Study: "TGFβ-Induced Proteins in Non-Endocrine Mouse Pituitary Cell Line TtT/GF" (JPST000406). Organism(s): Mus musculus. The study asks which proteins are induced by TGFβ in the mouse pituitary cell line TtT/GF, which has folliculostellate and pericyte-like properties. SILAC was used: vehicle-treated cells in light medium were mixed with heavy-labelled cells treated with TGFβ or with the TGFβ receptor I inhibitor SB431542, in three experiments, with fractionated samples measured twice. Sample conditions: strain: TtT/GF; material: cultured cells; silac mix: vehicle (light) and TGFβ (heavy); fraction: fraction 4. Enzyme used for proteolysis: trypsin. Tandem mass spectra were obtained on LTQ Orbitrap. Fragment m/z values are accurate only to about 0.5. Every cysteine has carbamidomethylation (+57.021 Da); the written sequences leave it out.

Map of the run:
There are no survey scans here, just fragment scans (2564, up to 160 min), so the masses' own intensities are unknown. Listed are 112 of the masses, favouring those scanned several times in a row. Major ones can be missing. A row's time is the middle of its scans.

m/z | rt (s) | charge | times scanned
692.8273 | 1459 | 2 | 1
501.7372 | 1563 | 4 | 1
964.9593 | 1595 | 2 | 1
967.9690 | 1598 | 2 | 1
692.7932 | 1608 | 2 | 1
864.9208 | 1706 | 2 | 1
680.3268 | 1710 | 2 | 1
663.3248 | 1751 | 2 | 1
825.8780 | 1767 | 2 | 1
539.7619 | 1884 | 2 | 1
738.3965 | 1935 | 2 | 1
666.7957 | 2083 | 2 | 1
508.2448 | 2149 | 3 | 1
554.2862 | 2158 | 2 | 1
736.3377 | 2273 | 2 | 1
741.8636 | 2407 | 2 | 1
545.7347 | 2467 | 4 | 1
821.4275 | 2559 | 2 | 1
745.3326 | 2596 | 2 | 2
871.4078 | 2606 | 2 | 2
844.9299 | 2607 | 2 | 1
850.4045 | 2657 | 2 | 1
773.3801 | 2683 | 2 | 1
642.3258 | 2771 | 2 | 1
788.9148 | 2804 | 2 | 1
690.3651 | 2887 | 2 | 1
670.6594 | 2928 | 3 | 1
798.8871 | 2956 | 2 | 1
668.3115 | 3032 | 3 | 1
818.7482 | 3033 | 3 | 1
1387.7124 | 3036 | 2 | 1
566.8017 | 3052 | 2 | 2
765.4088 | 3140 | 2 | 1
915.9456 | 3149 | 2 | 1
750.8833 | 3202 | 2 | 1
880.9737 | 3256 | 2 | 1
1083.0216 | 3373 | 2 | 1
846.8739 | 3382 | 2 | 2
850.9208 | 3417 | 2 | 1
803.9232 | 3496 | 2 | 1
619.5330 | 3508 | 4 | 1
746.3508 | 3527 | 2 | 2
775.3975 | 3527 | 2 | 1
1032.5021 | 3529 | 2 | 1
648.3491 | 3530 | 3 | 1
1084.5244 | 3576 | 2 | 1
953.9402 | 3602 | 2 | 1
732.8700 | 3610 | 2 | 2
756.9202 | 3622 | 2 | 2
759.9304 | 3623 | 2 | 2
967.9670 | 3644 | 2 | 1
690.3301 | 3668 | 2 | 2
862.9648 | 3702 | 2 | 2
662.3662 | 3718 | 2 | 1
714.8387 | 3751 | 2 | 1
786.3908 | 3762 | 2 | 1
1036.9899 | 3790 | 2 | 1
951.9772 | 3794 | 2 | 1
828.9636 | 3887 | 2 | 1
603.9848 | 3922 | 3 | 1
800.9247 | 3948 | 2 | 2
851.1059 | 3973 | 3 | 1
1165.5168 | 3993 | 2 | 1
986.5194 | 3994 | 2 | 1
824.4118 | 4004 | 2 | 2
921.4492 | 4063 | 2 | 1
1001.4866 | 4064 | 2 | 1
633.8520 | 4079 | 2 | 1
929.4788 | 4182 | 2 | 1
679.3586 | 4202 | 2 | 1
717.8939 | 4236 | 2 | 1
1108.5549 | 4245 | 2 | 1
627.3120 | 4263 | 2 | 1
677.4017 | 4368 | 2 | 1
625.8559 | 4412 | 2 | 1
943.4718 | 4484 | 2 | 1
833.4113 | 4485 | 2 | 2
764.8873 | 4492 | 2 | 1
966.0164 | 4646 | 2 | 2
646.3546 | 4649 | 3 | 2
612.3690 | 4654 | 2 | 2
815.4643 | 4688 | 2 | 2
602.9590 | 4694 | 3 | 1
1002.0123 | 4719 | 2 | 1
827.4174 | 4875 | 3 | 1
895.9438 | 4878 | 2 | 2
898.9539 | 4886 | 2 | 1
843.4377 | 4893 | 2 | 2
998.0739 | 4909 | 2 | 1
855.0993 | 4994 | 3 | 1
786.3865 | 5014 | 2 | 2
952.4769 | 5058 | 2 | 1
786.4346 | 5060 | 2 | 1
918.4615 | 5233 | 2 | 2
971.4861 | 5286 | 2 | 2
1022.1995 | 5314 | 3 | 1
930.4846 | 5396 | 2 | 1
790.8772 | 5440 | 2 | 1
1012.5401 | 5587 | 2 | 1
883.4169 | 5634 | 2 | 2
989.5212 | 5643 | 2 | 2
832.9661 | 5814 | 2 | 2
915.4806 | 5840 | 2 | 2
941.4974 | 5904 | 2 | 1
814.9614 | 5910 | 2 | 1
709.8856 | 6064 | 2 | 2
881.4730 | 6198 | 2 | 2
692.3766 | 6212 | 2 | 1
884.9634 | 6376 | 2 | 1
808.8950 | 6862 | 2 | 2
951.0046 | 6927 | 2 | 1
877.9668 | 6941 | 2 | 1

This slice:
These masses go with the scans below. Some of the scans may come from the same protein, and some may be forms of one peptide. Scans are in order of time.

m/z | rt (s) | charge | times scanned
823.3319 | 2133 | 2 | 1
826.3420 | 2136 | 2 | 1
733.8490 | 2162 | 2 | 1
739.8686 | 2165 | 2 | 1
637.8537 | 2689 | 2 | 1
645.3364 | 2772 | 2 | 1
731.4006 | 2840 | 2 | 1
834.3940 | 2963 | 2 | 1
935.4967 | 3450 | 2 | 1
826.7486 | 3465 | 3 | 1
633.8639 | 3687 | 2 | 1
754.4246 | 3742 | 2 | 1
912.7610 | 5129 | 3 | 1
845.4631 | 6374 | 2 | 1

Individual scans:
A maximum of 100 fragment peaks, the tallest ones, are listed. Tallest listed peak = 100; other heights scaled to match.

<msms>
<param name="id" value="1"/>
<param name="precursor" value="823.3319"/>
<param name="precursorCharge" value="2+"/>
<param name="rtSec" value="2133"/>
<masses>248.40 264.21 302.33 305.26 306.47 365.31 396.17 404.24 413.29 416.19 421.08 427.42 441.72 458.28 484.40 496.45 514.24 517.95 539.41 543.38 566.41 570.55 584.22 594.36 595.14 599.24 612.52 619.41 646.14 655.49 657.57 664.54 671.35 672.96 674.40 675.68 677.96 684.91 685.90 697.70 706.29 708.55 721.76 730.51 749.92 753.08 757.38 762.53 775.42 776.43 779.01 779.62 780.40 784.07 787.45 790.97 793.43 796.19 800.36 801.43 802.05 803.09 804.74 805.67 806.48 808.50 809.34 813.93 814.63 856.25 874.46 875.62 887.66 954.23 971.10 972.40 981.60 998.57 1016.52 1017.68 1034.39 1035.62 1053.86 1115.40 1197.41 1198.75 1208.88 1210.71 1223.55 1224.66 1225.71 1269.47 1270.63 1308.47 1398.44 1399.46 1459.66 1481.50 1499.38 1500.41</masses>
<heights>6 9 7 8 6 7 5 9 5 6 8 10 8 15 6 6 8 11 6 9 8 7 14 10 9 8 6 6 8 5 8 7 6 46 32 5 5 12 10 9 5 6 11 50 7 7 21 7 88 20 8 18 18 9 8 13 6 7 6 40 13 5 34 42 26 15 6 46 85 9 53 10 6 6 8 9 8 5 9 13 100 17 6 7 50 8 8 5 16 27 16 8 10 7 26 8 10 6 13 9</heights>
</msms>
Putative peptide: GEDFYCVTCHETK
Probability: 0.99
From: Four and a half LIM domains protein 1 (Fhl1, P97447)
Fragment matches: 421.08 a4 | 514.24 y4 | 517.95 y8++ | 584.22 a5 | 594.36 b5-H2O | 599.24 y9++ | 672.96 y10++ | 674.40 y5 | 730.51 y11++ | 757.38 y6-H2O | 775.42 y6 | 776.43 y6 isotope | 814.63 parent-H2O++ | 874.46 y7 | 875.62 y7 isotope | 954.23 b8-H2O | 972.40 b8 | 1016.52 y8-H2O | 1034.39 y8 | 1197.41 y9 | 1269.47 b10 | 1398.44 b11 | 1399.46 b11 isotope | 1459.66 y11 | 1481.50 b12-H2O | 1499.38 b12 | 1500.41 b12 isotope

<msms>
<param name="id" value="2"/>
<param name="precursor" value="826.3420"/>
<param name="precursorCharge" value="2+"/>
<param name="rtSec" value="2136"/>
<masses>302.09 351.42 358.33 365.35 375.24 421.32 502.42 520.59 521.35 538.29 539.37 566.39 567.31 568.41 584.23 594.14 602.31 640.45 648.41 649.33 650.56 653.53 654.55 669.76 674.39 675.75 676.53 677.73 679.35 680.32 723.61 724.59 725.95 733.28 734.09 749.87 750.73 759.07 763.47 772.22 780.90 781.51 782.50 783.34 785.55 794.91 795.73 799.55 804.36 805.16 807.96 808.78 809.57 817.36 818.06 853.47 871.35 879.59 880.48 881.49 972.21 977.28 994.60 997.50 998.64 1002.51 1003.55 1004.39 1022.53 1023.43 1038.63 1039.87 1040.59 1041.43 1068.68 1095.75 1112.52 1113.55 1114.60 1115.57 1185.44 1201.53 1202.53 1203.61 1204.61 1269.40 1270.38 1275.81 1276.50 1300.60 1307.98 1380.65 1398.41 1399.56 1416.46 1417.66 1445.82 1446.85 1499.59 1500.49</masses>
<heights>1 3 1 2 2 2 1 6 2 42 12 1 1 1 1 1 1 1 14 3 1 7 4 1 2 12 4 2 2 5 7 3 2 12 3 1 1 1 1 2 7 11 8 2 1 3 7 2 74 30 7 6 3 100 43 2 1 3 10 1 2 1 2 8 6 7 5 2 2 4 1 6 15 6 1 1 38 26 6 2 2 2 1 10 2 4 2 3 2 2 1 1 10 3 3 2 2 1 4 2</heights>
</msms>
Compared with scan 1, this peptide measures about 6.02 Da heavier. Shared peaks include scan 1's b10, b11 and b12. Moved by the same mass: scan 1's y5 to 680.32, y6 to 781.51, y7 to 880.48, y8 to 1040.59, y9 to 1203.61.
Putative peptide: GEDFYCVTCHETK(+6.02)
Probability: 0.99
From: Four and a half LIM domains protein 1 (Fhl1, P97447)
Fragment matches: 421.32 a4 | 675.75 y10++ | 680.32 y5 | 733.28 y11++ | 772.22 b6 | 781.51 y6 | 817.36 parent-H2O++ | 880.48 y7 | 881.49 y7 isotope | 1022.53 y8-H2O | 1023.43 y8-NH3 | 1040.59 y8 | 1041.43 y8 isotope | 1203.61 y9 | 1204.61 y9 isotope | 1269.40 b10 | 1270.38 b10 isotope | 1398.41 b11 | 1399.56 b11 isotope | 1499.59 b12 | 1500.49 b12 isotope

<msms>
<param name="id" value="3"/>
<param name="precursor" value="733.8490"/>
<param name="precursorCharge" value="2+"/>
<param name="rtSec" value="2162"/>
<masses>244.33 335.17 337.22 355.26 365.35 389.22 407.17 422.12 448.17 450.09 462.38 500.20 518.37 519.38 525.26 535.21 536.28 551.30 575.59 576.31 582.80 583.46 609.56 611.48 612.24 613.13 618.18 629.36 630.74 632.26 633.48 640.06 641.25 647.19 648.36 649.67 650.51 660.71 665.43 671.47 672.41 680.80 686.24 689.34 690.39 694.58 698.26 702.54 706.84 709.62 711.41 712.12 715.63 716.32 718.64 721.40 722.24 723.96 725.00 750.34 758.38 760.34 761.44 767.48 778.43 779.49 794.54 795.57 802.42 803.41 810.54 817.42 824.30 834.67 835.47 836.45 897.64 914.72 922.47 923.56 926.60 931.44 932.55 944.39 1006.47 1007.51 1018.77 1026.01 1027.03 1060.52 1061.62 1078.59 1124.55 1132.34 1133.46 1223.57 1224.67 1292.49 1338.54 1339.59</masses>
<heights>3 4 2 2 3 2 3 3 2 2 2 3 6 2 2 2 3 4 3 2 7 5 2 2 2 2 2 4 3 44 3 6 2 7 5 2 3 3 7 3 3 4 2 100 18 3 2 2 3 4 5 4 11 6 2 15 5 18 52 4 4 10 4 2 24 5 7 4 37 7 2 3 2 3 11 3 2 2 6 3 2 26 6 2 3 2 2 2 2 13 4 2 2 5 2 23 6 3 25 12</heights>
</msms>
Putative peptide: KDYEEIGPSICR
Probability: 0.99
From: Actin-related protein 3 (Actr3, Q99JY9)
Fragment matches: 335.17 y2 | 389.22 b3-H2O | 407.17 b3 | 448.17 y3 | 535.21 y4 | 536.28 b4 | 632.26 y5 | 647.19 b5-H2O | 689.34 y6 | 690.39 y6 isotope | 725.00 parent-H2O++ | 750.34 a6 | 760.34 b6-H2O | 778.43 b6 | 779.49 b6 isotope | 802.42 y7 | 803.41 y7 isotope | 817.42 b7-H2O | 835.47 b7 | 836.45 b7 isotope | 931.44 y8 | 1060.52 y9 | 1061.62 y9 isotope | 1223.57 y10 | 1224.67 y10 isotope | 1292.49 b11 | 1338.54 y11 | 1339.59 y11 isotope

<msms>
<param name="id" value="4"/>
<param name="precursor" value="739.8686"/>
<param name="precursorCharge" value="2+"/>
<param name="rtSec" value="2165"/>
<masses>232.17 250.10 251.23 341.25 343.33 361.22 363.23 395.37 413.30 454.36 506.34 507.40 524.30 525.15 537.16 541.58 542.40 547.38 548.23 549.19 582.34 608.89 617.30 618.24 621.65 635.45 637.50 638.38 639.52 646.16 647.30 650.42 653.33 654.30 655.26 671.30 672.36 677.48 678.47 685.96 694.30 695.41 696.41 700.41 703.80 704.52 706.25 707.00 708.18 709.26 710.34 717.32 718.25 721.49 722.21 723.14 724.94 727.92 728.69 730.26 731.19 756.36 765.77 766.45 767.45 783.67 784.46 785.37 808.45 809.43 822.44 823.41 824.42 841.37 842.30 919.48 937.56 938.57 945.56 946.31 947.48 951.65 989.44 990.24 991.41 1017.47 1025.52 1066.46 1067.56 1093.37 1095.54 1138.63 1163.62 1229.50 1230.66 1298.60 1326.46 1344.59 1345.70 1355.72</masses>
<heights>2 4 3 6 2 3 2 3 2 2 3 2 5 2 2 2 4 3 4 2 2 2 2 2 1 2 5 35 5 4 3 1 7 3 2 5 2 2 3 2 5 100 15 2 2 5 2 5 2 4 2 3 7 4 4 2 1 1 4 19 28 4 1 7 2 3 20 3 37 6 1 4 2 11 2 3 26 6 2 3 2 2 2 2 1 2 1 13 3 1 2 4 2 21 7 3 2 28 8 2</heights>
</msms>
Putative peptide: K(+6.02)DYEEIGPSICR(+6.02)
Probability: 0.99
From: Actin-related protein 3 (Actr3, Q99JY9)
Fragment matches: 232.17 b2-H2O | 250.10 b2 | 341.25 y2 | 395.37 b3-H2O | 542.40 b4 | 638.38 y5 | 639.52 y5 isotope | 653.33 b5-H2O | 671.30 b5 | 672.36 b5 isotope | 677.48 y6-H2O | 678.47 y6-NH3 | 695.41 y6 | 696.41 y6 isotope | 731.19 parent-H2O++ | 766.45 b6-H2O | 784.46 b6 | 785.37 b6 isotope | 808.45 y7 | 809.43 y7 isotope | 823.41 b7-H2O | 841.37 b7 | 842.30 b7 isotope | 919.48 y8-H2O | 937.56 y8 | 1025.52 b9 | 1066.46 y9 | 1067.56 y9 isotope | 1138.63 b10 | 1229.50 y10 | 1230.66 y10 isotope | 1298.60 b11 | 1344.59 y11 | 1345.70 y11 isotope

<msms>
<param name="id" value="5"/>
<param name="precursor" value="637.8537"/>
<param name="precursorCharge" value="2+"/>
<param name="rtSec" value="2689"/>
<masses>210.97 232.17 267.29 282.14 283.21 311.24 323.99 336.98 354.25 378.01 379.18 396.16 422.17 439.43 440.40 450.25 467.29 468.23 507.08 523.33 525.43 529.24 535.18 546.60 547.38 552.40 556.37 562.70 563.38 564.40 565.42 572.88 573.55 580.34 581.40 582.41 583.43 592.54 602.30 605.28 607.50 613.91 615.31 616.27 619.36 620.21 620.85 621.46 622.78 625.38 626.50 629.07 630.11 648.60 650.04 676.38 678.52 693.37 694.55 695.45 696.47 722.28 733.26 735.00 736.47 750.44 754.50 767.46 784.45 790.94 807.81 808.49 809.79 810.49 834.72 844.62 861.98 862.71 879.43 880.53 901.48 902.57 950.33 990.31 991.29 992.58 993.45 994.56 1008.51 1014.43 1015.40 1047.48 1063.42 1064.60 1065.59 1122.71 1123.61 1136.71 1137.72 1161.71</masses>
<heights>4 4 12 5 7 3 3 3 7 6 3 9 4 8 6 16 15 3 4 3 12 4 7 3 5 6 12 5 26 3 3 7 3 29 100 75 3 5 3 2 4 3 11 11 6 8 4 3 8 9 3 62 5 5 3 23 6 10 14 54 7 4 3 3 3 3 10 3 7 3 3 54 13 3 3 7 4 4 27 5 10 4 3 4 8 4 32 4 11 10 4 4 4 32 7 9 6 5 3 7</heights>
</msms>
Putative peptide: LPANALLGEENK(+6.02)
Probability: 0.99
From: Long-chain specific acyl-CoA dehydrogenase, mitochondrial (Acadl, P51174)
Fragment matches: 267.29 y2 | 282.14 b3 | 396.16 y3 or b4 | 439.43 a5 | 450.25 b5-NH3 | 467.29 b5 | 468.23 b5 isotope | 525.43 y4 | 563.38 b6-NH3 | 580.34 b6 | 581.40 y11++ | 629.07 parent-H2O++ | 676.38 b7-NH3 | 693.37 b7 | 695.45 y6 | 696.47 y6 isotope | 750.44 b8 | 808.49 y7 | 879.43 y8 or b9 | 993.45 y9 | 994.56 y9 isotope | 1008.51 b10 | 1064.60 y10 | 1065.59 y10 isotope | 1122.71 b11 | 1123.61 b11 isotope | 1161.71 y11

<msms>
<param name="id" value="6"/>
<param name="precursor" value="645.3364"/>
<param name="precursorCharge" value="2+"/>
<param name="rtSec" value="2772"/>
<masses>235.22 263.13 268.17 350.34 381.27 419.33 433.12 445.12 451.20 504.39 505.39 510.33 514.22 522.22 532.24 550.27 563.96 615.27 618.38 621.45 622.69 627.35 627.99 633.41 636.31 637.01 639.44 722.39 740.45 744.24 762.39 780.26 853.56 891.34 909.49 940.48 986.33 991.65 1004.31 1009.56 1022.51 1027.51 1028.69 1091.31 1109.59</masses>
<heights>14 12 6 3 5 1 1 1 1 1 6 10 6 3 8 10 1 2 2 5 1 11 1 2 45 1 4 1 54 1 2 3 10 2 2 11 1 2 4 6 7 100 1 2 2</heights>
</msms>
Putative peptide: YVSSLTEEISR(+6.02)
Probability: 0.99
From: Protein ERGIC-53 (Lman1, Q9D0F3)
Fragment matches: 235.22 a2 | 263.13 b2 | 268.17 y2 | 350.34 b3 | 381.27 y3 | 505.39 y9-H2O++ | 510.33 y4 | 514.22 y9++ | 522.22 a5 | 532.24 b5-H2O | 550.27 b5 | 621.45 y5-H2O | 633.41 b6-H2O | 636.31 parent-H2O++ | 639.44 y5 | 722.39 y6-H2O | 740.45 y6 | 762.39 b7-H2O | 780.26 b7 | 853.56 y7 | 909.49 b8 | 940.48 y8 | 1009.56 y9-H2O | 1022.51 b9 | 1027.51 y9 | 1028.69 y9 isotope

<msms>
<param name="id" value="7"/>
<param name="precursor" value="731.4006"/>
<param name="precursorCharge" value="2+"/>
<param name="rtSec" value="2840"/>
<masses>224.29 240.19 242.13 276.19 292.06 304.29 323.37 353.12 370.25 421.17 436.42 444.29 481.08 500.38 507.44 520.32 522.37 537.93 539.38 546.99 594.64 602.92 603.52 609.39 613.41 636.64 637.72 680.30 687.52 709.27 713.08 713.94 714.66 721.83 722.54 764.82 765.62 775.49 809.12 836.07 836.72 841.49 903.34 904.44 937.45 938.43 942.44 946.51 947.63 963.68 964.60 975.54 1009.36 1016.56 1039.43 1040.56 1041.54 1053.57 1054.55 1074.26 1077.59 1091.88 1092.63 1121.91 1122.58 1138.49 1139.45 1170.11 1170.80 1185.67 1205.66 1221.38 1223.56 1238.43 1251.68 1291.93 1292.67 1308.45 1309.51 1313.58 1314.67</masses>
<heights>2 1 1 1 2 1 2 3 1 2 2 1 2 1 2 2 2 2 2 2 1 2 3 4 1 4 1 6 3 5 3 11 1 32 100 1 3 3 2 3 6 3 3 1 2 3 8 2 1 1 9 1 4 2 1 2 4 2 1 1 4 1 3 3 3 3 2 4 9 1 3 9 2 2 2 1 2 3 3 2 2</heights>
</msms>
Putative peptide: QQLQQAEEALVAK(+6.02)
Probability: 0.99
From: NF-kappa-B essential modulator (Ikbkg, O88522)
Fragment matches: 323.37 y3 | 353.12 b3-NH3 | 603.52 y11++ | 609.39 b5-NH3 | 636.64 y6 | 637.72 y6 isotope | 680.30 b6-NH3 | 722.54 parent-H2O++ | 765.62 y7 | 836.72 y8 | 937.45 b8-H2O | 938.43 b8-NH3 | 964.60 y9 | 1009.36 b9-NH3 | 1092.63 y10 | 1122.58 b10-NH3 | 1205.66 y11

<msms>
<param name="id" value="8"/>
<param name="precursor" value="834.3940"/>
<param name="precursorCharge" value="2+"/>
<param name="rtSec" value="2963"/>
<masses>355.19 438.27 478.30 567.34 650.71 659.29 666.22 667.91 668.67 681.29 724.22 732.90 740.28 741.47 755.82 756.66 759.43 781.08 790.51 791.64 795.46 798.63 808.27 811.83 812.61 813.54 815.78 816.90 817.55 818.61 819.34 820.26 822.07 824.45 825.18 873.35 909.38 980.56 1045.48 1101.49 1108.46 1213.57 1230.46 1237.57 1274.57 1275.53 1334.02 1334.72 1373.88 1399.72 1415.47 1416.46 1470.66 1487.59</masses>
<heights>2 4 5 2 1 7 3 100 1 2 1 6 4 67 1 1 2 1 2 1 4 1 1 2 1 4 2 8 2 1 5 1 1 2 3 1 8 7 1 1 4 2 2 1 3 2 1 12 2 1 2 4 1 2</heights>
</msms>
Putative peptide: SVFPEQANNNEWAR(+6.02)
Probability: 0.99
From: 26S proteasome non-ATPase regulatory subunit 3 (Psmd3, P14685)
Fragment matches: 438.27 y3 | 667.91 y11++ | 681.29 y5 | 741.47 y12++ | 795.46 y6 | 909.38 y7 | 980.56 y8 | 1108.46 y9 | 1230.46 b11 | 1334.72 y11 | 1416.46 b12

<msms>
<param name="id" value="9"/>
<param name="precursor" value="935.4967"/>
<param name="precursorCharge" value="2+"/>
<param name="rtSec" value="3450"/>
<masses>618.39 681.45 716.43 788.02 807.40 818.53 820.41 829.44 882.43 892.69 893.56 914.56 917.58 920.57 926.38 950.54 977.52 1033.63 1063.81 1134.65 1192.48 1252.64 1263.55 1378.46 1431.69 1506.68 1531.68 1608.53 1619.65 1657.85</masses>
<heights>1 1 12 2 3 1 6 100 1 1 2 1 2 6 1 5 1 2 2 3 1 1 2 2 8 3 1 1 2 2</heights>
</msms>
Putative peptide: HLIGADSLIGPDTQIGEK(+6.02)
Probability: 0.99
From: Translation initiation factor eIF2B subunit gamma (Eif2b3, B1AUN2)
Fragment matches: 716.43 y14-H2O++ | 807.40 b8 | 920.57 b9 | 950.54 y9 | 977.52 b10 | 1263.55 y12 | 1431.69 y14-H2O | 1506.68 y15

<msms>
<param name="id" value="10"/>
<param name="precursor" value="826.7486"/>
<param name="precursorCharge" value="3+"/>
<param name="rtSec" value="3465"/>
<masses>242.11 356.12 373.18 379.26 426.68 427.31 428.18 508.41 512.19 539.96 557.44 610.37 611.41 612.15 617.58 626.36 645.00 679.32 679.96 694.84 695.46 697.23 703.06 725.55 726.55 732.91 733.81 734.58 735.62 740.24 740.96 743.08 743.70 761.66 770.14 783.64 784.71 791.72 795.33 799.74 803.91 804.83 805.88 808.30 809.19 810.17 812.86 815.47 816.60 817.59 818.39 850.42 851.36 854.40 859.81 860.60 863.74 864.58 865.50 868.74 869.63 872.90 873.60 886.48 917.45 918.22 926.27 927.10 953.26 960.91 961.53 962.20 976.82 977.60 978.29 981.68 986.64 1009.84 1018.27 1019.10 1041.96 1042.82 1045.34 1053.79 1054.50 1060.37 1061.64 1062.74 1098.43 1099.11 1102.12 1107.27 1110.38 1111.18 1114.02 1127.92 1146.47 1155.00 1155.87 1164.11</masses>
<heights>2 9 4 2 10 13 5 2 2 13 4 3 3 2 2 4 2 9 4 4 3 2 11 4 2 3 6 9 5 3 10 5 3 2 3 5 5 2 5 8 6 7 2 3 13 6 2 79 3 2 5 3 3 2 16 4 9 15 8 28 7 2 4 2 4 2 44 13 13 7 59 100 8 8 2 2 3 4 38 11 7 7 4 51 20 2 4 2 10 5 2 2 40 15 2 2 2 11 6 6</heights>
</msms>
Putative peptide: QMIAIADENQNHHLEPEEILK(+6.02)
Probability: 0.99
From: 45 kDa calcium-binding protein (Sdf4, Q61112)
Fragment matches: 356.12 b3-NH3 | 373.18 b3 | 379.26 y3 | 427.31 b4-NH3 | 428.18 b4-NH3 isotope | 508.41 y4 | 610.37 b6-H2O | 679.32 y17+++ | 703.06 y18+++ | 734.58 y6 | 735.62 y6 isotope | 799.74 b14-H2O++ or b14-NH3++ | 803.91 y13++ | 854.40 b8-H2O | 868.74 y14++ | 926.27 y15++ | 961.53 y16++ | 1018.27 y17++ | 1053.79 y18++ | 1098.43 b19-H2O++ or b19-NH3++ | 1110.38 y19++ | 1155.00 b20-NH3++ or b20-H2O++

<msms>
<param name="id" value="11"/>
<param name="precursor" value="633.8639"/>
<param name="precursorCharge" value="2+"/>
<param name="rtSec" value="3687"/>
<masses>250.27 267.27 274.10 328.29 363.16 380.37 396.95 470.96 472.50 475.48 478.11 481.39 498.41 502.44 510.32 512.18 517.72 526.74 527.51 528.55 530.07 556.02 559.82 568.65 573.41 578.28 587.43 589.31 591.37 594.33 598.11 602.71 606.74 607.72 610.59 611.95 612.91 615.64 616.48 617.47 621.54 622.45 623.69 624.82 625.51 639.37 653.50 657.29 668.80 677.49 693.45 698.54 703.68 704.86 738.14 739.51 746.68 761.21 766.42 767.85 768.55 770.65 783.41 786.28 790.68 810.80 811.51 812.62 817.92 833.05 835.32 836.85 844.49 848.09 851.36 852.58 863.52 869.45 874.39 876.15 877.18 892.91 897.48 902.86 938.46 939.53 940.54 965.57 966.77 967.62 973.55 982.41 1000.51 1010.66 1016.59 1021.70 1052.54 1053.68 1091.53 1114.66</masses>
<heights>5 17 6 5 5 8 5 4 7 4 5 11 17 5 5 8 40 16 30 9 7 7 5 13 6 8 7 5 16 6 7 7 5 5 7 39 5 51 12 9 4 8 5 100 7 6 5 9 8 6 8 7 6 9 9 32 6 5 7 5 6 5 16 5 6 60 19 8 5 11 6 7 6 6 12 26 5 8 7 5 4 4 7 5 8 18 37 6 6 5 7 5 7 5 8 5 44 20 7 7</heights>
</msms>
Putative peptide: LTSLLEETLNK(+6.02)
Probability: 0.99
From: Nuclear receptor-binding protein (Nrbp1, Q99J45)
Fragment matches: 250.27 y2-NH3 | 267.27 y2 | 380.37 y3 | 481.39 y4 | 510.32 b5-H2O | 624.82 parent-H2O++ | 639.37 b6-H2O | 739.51 y6 | 768.55 b7-H2O | 852.58 y7 | 869.45 b8-H2O | 965.57 y8 | 1052.54 y9 | 1053.68 y9 isotope | 1114.66 b10

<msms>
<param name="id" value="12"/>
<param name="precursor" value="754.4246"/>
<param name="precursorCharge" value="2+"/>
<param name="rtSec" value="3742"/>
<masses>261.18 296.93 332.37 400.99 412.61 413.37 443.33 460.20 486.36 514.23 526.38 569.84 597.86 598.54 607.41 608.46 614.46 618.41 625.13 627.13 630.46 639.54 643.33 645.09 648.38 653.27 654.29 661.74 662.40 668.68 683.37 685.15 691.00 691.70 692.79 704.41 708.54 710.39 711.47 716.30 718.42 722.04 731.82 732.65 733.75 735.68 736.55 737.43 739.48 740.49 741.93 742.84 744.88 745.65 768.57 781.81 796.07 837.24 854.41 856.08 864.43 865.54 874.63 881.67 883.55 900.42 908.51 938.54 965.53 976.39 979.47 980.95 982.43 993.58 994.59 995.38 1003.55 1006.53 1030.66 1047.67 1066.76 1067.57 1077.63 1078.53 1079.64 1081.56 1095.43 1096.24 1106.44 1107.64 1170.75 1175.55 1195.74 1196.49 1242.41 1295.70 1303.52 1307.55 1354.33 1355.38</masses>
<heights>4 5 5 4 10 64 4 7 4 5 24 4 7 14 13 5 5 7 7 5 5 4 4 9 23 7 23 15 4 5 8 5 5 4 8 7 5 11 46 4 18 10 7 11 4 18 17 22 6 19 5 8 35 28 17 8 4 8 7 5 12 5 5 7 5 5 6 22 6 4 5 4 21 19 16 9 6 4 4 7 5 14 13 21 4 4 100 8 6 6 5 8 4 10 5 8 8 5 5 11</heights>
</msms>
Putative peptide: LVVEEGLNQLPYK(+6.02)
Probability: 0.99
From: Uracil phosphoribosyltransferase homolog (Uprt, B1AVZ0)
Fragment matches: 413.37 y3 | 526.38 y4 | 648.38 y11++ | 654.29 y5 | 740.49 b7 | 768.57 y6 | 854.41 b8 | 864.43 y7-NH3 | 865.54 y7-NH3 isotope | 881.67 y7 | 938.54 y8 | 965.53 b9-NH3 | 982.43 b9 | 1067.57 y9 | 1077.63 b10-H2O | 1078.53 b10-NH3 | 1079.64 b10-NH3 isotope | 1095.43 b10 | 1096.24 b10 isotope | 1175.55 b11-NH3 | 1196.49 y10 | 1295.70 y11

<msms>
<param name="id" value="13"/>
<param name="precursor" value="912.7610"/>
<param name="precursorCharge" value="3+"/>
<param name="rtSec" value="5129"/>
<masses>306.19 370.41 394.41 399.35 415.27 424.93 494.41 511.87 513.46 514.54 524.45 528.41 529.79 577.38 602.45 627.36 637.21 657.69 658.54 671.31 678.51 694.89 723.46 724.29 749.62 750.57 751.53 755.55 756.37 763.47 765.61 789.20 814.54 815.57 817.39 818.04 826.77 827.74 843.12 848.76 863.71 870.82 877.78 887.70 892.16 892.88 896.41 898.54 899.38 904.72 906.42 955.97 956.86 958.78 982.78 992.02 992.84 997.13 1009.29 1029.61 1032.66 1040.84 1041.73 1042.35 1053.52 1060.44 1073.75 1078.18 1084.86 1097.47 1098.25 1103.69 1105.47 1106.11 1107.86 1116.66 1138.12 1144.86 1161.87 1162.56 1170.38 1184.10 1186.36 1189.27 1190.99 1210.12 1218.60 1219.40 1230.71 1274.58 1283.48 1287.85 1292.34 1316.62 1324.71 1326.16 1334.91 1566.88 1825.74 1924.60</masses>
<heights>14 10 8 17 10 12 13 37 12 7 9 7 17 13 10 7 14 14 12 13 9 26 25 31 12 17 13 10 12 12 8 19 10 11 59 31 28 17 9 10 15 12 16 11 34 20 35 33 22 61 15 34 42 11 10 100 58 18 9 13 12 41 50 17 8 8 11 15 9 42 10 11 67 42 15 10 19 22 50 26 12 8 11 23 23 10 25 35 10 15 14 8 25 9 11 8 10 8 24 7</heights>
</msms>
Putative peptide: TAELLQVANYGMGGQYEPHFDFSR(+6.02)
Probability: 0.99
From: Prolyl 4-hydroxylase subunit alpha-2 (P4ha2, Q60716)
Fragment matches: 415.27 y3 or b4 | 528.41 b5 | 602.45 y9++ | 723.46 y12++ | 755.55 b7 | 789.20 y13++ | 814.54 y6 | 817.39 y14++ | 848.76 b16++ | 904.72 b17-H2O++ | 955.97 y16++ | 1040.84 y18++ | 1103.69 b10 | 1105.47 y19++ | 1161.87 y20++ or b21++ | 1825.74 b17

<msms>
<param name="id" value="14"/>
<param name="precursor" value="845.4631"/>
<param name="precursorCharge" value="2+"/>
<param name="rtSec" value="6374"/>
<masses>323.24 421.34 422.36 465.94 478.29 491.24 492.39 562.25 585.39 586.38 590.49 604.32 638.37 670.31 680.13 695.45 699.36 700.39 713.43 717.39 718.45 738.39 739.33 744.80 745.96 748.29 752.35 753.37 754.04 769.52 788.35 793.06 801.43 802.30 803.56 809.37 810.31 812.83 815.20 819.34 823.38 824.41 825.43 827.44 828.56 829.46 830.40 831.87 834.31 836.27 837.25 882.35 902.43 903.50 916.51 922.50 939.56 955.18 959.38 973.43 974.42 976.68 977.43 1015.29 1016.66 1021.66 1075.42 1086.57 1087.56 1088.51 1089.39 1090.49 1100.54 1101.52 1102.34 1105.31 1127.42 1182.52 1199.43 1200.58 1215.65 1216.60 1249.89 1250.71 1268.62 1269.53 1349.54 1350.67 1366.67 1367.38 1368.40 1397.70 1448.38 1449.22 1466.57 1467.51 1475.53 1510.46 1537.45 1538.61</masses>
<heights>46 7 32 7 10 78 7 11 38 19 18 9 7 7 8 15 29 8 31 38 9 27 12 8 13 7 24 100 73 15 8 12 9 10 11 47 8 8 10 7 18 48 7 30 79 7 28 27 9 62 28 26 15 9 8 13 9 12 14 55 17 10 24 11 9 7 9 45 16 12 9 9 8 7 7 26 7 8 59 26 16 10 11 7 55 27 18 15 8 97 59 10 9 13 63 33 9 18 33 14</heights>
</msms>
Putative peptide: TLFLELMEQYVVAK(+6.02)
Probability: 0.99
From: Plexin-B2 (Plxnb2, B2RXS4)
Fragment matches: 323.24 y3 | 422.36 y4 | 585.39 y5 | 604.32 b5 | 695.45 y6-H2O | 699.36 b6-H2O | 700.39 b6-H2O isotope | 713.43 y6 | 717.39 b6 | 718.45 b6 isotope | 738.39 y12++ | 830.40 b7-H2O | 836.27 parent-H2O++ | 959.38 b8-H2O | 973.43 y8 | 974.42 y8 isotope | 977.43 b8 | 1086.57 y9 | 1215.65 y10 | 1216.60 y10 isotope | 1268.62 b10 | 1269.53 b10 isotope

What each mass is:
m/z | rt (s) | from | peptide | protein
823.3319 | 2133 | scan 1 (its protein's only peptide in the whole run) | GEDFYCVTCHETK | Fhl1 (rests on one peptide)
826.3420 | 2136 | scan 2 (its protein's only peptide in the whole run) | GEDFYCVTCHETK(+6.02) | Fhl1 (rests on one peptide)
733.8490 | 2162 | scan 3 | KDYEEIGPSICR | Actr3
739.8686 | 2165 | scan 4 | K(+6.02)DYEEIGPSICR(+6.02) | Actr3
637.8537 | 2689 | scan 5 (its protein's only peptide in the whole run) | LPANALLGEENK(+6.02) | Acadl (rests on one peptide)
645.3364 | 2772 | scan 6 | YVSSLTEEISR(+6.02) | Lman1
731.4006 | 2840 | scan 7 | QQLQQAEEALVAK(+6.02) | Ikbkg
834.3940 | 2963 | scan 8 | SVFPEQANNNEWAR(+6.02) | Psmd3
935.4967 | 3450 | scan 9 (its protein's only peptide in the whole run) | HLIGADSLIGPDTQIGEK(+6.02) | Eif2b3 (rests on one peptide)
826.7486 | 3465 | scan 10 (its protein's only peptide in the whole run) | QMIAIADENQNHHLEPEEILK(+6.02) | Sdf4 (rests on one peptide)
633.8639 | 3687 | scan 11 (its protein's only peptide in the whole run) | LTSLLEETLNK(+6.02) | Nrbp1 (rests on one peptide)
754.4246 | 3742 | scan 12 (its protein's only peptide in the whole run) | LVVEEGLNQLPYK(+6.02) | Uprt (rests on one peptide)
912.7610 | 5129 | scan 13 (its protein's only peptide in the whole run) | TAELLQVANYGMGGQYEPHFDFSR(+6.02) | P4ha2 (rests on one peptide)
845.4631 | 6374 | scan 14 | TLFLELMEQYVVAK(+6.02) | Plxnb2